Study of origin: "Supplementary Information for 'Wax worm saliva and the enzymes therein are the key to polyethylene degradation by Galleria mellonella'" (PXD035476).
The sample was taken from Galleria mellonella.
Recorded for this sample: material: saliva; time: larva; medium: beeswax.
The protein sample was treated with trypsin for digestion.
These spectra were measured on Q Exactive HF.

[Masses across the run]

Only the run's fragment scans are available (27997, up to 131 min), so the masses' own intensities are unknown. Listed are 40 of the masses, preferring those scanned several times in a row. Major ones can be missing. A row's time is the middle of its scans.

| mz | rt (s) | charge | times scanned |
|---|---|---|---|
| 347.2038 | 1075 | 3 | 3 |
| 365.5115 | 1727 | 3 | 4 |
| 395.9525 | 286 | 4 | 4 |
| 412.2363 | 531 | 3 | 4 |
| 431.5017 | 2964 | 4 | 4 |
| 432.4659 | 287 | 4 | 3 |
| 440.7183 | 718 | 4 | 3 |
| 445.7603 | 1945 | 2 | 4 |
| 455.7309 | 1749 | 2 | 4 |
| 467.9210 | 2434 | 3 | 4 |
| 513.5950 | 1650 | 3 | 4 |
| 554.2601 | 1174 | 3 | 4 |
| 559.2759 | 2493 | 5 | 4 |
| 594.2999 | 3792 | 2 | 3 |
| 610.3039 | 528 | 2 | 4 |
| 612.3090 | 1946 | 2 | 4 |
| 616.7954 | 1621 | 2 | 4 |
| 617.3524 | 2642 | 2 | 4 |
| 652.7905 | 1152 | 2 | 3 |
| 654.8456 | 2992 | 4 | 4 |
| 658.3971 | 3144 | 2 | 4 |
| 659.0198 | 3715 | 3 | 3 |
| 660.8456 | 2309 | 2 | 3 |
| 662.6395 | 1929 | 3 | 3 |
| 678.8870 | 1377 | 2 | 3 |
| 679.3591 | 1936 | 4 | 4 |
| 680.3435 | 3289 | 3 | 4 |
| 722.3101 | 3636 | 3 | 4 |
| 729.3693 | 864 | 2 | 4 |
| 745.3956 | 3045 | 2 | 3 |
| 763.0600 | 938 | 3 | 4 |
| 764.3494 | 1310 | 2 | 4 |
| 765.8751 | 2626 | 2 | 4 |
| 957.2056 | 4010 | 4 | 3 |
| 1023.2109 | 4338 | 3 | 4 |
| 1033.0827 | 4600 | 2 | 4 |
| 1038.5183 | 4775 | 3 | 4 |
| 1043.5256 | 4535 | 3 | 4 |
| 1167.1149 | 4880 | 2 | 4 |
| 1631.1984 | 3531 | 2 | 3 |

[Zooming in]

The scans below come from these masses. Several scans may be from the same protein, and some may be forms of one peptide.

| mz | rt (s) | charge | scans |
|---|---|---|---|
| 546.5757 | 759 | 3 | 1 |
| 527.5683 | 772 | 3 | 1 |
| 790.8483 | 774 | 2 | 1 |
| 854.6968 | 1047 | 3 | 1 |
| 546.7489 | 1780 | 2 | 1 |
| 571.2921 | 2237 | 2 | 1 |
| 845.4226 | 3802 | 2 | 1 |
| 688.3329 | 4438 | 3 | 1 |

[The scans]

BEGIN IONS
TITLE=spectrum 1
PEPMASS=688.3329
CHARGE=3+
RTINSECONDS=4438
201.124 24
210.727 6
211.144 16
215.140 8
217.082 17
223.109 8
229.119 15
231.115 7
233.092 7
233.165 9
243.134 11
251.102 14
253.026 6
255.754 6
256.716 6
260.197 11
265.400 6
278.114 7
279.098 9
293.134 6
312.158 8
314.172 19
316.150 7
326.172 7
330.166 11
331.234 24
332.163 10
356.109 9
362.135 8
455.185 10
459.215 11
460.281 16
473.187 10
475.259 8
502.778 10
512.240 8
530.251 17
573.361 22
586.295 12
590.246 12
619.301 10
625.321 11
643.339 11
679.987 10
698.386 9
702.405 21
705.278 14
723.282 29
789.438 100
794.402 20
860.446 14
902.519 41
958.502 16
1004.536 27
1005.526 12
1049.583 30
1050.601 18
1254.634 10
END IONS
Possible sequences:
  YSVEEDYQFLSELEALK 99%
Protein: ATPase H(+)-transporting accessory protein 2 (LOC113518887, A0A6J1WVA0)
Ions assigned: 201.124 int. LS; 215.140 int. EL-28; 217.082 int. SE; 223.109 a(2); 229.119 int. VE; 233.092 b(2)-18; 243.134 int. EL; 251.102 b(2); 260.197 y(2); 279.098 int. DY; 312.158 int. LSE-18; 314.172 int. LEA; 316.150 int. SVE; 330.166 int. LSE; 331.234 y(3); 332.163 b(3)-18; 460.281 y(4); 473.187 int. VEED; 573.361 y(5); 590.246 b(5)-18; 702.405 y(6); 705.278 b(6)-18; 723.282 b(6); 789.438 y(7); 902.519 y(8); 1049.583 y(9)

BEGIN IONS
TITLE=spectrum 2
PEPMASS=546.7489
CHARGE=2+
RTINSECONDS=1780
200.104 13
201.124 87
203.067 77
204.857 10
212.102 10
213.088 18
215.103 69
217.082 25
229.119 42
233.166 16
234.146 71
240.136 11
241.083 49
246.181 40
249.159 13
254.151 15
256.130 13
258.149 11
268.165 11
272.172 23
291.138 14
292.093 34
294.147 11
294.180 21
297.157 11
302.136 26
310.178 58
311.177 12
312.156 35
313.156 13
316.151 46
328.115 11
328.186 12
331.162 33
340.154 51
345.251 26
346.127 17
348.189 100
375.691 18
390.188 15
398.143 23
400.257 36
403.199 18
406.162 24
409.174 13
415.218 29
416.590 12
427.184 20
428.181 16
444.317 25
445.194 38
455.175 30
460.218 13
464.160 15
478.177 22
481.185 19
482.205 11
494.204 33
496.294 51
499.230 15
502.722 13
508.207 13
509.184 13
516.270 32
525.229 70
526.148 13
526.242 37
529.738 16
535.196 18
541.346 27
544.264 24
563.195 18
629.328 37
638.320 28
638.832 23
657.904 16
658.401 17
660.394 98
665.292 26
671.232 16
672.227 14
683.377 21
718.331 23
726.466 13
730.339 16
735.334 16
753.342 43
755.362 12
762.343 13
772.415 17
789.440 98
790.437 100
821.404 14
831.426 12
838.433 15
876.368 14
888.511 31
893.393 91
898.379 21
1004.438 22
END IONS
Possible sequences: not identified
A peptide near this m/z would explain some peaks: SDVESEVVVK/2 at m/z 545.79, with 203.067 b(2); 246.181 y(2); 302.136 b(3); 345.251 y(3); 444.317 y(4); 660.394 y(6); 789.440 y(7)

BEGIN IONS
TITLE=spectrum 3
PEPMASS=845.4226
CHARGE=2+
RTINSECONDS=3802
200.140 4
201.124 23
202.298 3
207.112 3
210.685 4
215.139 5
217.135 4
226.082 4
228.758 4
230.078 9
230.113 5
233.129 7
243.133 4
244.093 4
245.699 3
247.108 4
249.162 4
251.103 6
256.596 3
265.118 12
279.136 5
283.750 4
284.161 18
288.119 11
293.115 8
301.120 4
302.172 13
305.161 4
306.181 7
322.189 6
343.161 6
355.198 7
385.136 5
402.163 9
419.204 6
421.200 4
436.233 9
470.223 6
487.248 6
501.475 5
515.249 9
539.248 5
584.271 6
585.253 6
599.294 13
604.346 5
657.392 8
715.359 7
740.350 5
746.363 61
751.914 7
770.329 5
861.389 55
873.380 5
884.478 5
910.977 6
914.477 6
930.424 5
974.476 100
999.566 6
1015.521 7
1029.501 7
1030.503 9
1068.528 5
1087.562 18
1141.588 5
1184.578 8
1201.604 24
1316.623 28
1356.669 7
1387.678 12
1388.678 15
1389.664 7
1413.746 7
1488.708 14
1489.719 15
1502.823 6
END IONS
Possible sequences:
  SITADNIIDFYNFR as its M+1 isotope 99%
Protein: ATPase H(+)-transporting accessory protein 2 (LOC113518887, A0A6J1WVA0)
Ions assigned: 201.124 b(2); 215.139 int. IT; 230.078 int. DN; 284.161 b(3)-18; 288.119 int. TAD; 302.172 b(3); 305.161 y(2)-17; 322.189 y(2); 343.161 int. DNI; 355.198 b(4)-18; 402.163 int. TADN; 419.204 y(3)-17; 436.233 y(3); 470.223 b(5)-18; 539.248 int. IDFY; 584.271 b(6)-18; 585.253 b(6)-17; 599.294 y(4); 715.359 b(7); 746.363 y(5); 861.389 y(6); 974.476 y(7); 1087.562 y(8); 1184.578 y(9)-17; 1201.604 y(9); 1316.623 y(10); 1387.678 y(11); 1388.678 y(11) iso1; 1488.708 y(12); 1489.719 y(12) iso1

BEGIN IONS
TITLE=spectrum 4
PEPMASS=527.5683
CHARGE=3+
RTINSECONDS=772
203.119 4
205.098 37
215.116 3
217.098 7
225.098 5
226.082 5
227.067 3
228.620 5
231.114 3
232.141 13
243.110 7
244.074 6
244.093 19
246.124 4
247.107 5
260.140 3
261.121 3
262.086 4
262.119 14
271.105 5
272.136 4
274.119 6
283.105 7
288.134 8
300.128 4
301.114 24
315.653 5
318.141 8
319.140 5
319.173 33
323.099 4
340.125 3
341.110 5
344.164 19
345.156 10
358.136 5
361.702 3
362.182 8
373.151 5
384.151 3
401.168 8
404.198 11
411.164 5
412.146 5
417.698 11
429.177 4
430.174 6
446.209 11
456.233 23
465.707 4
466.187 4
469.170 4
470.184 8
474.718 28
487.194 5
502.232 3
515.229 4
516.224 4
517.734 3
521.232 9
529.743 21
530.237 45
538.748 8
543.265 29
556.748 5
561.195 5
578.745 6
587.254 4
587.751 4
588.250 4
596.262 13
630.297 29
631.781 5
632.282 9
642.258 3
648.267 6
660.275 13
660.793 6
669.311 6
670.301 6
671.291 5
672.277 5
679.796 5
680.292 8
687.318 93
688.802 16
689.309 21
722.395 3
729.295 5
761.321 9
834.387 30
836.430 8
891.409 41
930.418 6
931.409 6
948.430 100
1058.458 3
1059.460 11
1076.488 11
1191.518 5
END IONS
Possible sequences:
  GFGGADQGGFGSSHSGR 99%
Protein: p-12 (P-12, A0A385JC11)
Ions assigned: 205.098 b(2); 215.116 y(2)-17; 225.098 int. SH; 228.620 y(4)^2+; 232.141 y(2); 243.110 int. QGG; 244.093 int. DQ; 262.119 b(3); 272.136 y(5)^2+; 301.114 int. DQG; 315.653 y(6)^2+; 319.140 b(4); 319.173 y(3); 344.164 y(7)^2+; 358.136 int. DQGG; 417.698 y(8)^2+; 446.209 y(9)^2+; 456.233 y(4); 474.718 y(10)^2+; 487.194 b(6)-18; 529.743 y(11)-18^2+; 530.237 y(11)-17^2+; 538.748 y(11)^2+; 543.265 y(5); 587.254 y(12)-18^2+; 587.751 y(12)-17^2+; 588.250 y(12)-17^2+ iso1; 596.262 y(12)^2+; 630.297 y(6); 631.781 y(13)^2+; 669.311 y(7)-18; 672.277 b(8)-18; 679.796 y(15)-18^2+; 680.292 y(15)-17^2+; 687.318 y(7); 688.802 y(15)^2+; 689.309 y(15)^2+ iso1; 729.295 b(9)-18; 834.387 y(8); 891.409 y(9); 930.418 y(10)-18; 931.409 y(10)-17; 948.430 y(10); 1059.460 y(11)-17; 1076.488 y(11); 1191.518 y(12)

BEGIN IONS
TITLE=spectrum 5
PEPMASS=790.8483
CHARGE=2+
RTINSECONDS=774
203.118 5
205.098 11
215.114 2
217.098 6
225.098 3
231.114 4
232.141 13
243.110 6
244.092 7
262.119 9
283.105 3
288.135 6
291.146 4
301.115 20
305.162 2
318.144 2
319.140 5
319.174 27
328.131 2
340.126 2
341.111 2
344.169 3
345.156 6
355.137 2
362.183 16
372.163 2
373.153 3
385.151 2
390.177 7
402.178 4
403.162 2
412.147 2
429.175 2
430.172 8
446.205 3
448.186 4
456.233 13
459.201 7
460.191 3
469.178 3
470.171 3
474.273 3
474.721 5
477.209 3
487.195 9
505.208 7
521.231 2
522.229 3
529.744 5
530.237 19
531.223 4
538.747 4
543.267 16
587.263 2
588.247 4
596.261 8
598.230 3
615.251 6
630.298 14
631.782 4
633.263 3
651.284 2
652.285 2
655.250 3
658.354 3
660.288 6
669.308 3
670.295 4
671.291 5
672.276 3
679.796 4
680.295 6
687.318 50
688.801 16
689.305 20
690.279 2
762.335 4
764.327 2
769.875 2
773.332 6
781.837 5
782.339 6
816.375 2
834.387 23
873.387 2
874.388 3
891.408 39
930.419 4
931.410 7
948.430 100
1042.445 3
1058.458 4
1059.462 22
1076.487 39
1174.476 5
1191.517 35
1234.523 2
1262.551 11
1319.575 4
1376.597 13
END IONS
Same neutral mass as scan 4, at another charge and at about the same time. Shared peaks include scan 4's y(10), y(10)^2+, y(11), y(11)^2+, y(12), y(12)^2+, y(13)^2+ and y(15)^2+.
Possible sequences:
  GFGGADQGGFGSSHSGR 99%
Protein: p-12 (P-12, A0A385JC11)
Ions assigned: 205.098 b(2); 215.114 y(2)-17; 225.098 int. SH; 232.141 y(2); 243.110 int. QGG; 244.092 int. DQ; 262.119 b(3); 291.146 a(4); 301.115 int. DQG; 319.140 b(4); 319.174 y(3); 362.183 a(5); 372.163 b(5)-18; 390.177 b(5); 446.205 y(9)^2+; 456.233 y(4); 474.721 y(10)^2+; 477.209 a(6); 487.195 b(6)-18; 505.208 b(6); 529.744 y(11)-18^2+; 530.237 y(11)-17^2+; 538.747 y(11)^2+; 543.267 y(5); 596.261 y(12)^2+; 615.251 b(7)-18; 630.298 y(6); 631.782 y(13)^2+; 633.263 b(7); 651.284 y(14)-18^2+; 660.288 y(14)^2+; 669.308 y(7)-18; 670.295 y(7)-17; 672.276 b(8)-18; 679.796 y(15)-18^2+; 680.295 y(15)-17^2+; 687.318 y(7); 688.801 y(15)^2+; 689.305 y(15)^2+ iso1; 690.279 b(8); 762.335 y(16)^2+; 781.837 p-18^2+; 782.339 p-17^2+; 816.375 y(8)-18; 834.387 y(8); 874.388 y(9)-17; 891.408 y(9); 930.419 y(10)-18; 931.410 y(10)-17; 948.430 y(10); 1059.462 y(11)-17; 1076.487 y(11); 1191.517 y(12); 1262.551 y(13); 1319.575 y(14); 1376.597 y(15)

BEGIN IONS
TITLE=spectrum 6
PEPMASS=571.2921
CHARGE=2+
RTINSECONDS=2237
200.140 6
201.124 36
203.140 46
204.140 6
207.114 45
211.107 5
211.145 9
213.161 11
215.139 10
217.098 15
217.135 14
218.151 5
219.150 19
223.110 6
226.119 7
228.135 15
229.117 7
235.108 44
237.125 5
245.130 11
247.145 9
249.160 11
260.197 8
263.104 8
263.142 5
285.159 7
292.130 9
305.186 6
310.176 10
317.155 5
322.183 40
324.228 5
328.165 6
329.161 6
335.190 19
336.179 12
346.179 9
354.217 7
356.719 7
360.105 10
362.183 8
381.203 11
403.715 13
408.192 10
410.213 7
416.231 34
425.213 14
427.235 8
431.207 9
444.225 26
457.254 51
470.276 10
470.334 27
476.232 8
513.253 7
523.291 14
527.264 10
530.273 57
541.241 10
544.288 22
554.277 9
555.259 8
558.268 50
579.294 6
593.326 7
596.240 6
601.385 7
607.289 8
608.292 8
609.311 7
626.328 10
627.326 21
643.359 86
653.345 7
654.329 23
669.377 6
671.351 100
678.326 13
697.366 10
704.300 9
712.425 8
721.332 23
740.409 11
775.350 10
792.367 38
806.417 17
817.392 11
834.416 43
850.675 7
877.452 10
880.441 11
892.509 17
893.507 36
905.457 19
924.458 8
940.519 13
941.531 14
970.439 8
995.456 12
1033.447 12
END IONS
Possible sequences: no confident match

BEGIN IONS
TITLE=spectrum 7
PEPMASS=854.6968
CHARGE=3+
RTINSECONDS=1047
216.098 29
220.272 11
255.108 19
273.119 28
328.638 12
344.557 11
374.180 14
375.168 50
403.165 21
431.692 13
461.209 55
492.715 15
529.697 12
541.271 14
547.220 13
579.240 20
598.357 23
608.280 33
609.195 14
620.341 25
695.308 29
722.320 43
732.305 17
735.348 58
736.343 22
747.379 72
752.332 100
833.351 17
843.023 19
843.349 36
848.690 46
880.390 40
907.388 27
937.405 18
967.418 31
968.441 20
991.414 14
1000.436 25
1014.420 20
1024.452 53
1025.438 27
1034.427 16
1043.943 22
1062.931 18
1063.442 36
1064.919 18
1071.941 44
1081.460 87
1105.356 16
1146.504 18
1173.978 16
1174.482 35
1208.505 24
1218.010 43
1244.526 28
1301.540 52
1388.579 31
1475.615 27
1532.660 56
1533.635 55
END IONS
Possible sequences:
  QSGFGSGQSGHGSSGYGSSQGGFGNDR 99%
Protein: p-12 (P-12, A0A385JC11)
Ions assigned: 216.098 b(2); 255.108 b(3)-18; 273.119 b(3); 403.165 b(4)-17; 461.209 y(4); 547.220 b(6)-17; 579.240 b(13)-17^2+; 608.280 y(5); 722.320 y(7); 732.305 b(8)-17; 833.351 y(8)-17; 848.690 p-18^3+; 907.388 y(19)^2+; 937.405 y(9); 991.414 y(21)-17^2+; 1024.452 y(10); 1034.427 y(22)-18^2+; 1062.931 y(23)-18^2+; 1063.442 y(11)-18; 1071.941 y(23)^2+; 1081.460 y(11); 1173.978 y(25)^2+; 1174.482 b(13); 1208.505 y(26)-18^2+; 1244.526 y(12); 1301.540 y(13); 1388.579 y(14); 1475.615 y(15); 1532.660 y(16)

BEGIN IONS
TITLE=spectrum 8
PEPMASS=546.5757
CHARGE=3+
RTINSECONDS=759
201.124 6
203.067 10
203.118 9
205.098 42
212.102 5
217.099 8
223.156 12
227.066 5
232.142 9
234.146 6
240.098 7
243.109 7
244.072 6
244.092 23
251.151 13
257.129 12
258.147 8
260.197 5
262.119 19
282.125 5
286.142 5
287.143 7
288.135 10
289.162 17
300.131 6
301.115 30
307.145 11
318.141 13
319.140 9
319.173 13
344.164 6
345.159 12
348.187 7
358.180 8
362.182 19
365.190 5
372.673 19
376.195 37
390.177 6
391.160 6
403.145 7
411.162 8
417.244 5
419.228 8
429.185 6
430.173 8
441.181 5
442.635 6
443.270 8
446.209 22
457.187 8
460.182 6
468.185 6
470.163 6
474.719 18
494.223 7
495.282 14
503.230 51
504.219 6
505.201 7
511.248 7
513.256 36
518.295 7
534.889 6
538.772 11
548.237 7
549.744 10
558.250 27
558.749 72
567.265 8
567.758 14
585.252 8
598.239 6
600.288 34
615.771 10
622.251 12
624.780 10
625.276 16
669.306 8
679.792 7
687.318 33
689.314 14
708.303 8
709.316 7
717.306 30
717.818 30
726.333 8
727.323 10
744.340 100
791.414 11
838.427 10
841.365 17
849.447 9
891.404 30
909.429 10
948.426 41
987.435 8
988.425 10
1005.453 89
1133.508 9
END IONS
Compared with scan 4, the neutral mass is about 57.02 Da heavier. Recurring here: that scan's b(2), b(3), b(4), y(2) and y(3). Moved by the same mass, divided by the ion's charge: scan 4's y(4) to 513.256, y(4)^2+ to 257.129, y(5) to 600.288, y(6) to 687.318, y(6)^2+ to 344.164.
Possible sequences:
  GFGGADQGGFGSSH[+57.0215]SGR 55%
Protein: p-12 (P-12, A0A385JC11), if the peptide is right
Ions assigned: 205.098 b(2); 232.142 y(2); 243.109 int. QGG; 244.092 int. DQ; 257.129 y(4)^2+; 262.119 b(3); 301.115 int. DQG; 319.140 b(4); 319.173 y(3); 344.164 y(6)^2+; 362.182 a(5); 372.673 y(7)^2+; 390.177 b(5); 446.209 y(8)^2+; 474.719 y(9)^2+; 494.223 y(10)-18^2+; 503.230 y(10)^2+; 505.201 b(6); 513.256 y(4); 558.250 y(11)-18^2+; 558.749 y(11)-17^2+; 567.265 y(11)^2+; 600.288 y(5); 615.771 y(12)-18^2+; 624.780 y(12)^2+; 669.306 y(6)-18; 679.792 y(14)-18^2+; 687.318 y(6); 708.303 y(15)-18^2+; 717.306 y(15)^2+; 726.333 y(7)-18; 727.323 y(7)-17; 744.340 y(7); 891.404 y(8); 948.426 y(9); 987.435 y(10)-18; 988.425 y(10)-17; 1005.453 y(10); 1133.508 y(11)

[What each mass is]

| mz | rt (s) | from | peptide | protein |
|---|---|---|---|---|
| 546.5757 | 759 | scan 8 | GFGGADQGGFGSSH[+57.0215]SGR (uncertain) | P-12, if the peptide is right |
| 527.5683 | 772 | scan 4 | GFGGADQGGFGSSHSGR | P-12 |
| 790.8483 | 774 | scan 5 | GFGGADQGGFGSSHSGR | P-12 |
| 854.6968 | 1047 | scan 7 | QSGFGSGQSGHGSSGYGSSQGGFGNDR | P-12 |
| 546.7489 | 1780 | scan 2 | unlabelled | - |
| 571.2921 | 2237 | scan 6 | unlabelled | - |
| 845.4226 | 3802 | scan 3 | SITADNIIDFYNFR as its M+1 isotope | ATPase H(+)-transporting accessory protein 2 (A0A6J1WVA0) |
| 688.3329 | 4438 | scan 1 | YSVEEDYQFLSELEALK | ATPase H(+)-transporting accessory protein 2 (A0A6J1WVA0) |

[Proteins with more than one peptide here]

- Scans 1 and 3: 2 peptides of ATPase H(+)-transporting accessory protein 2 (LOC113518887, A0A6J1WVA0). These scans cover residues 178-194 and 202-215 of its 347 residues.
- Scans 4, 5 and 7: 2 peptides of p-12 (P-12, A0A385JC11). These scans cover residues 45-88 of its 121 residues. Scan 8 may belong here too.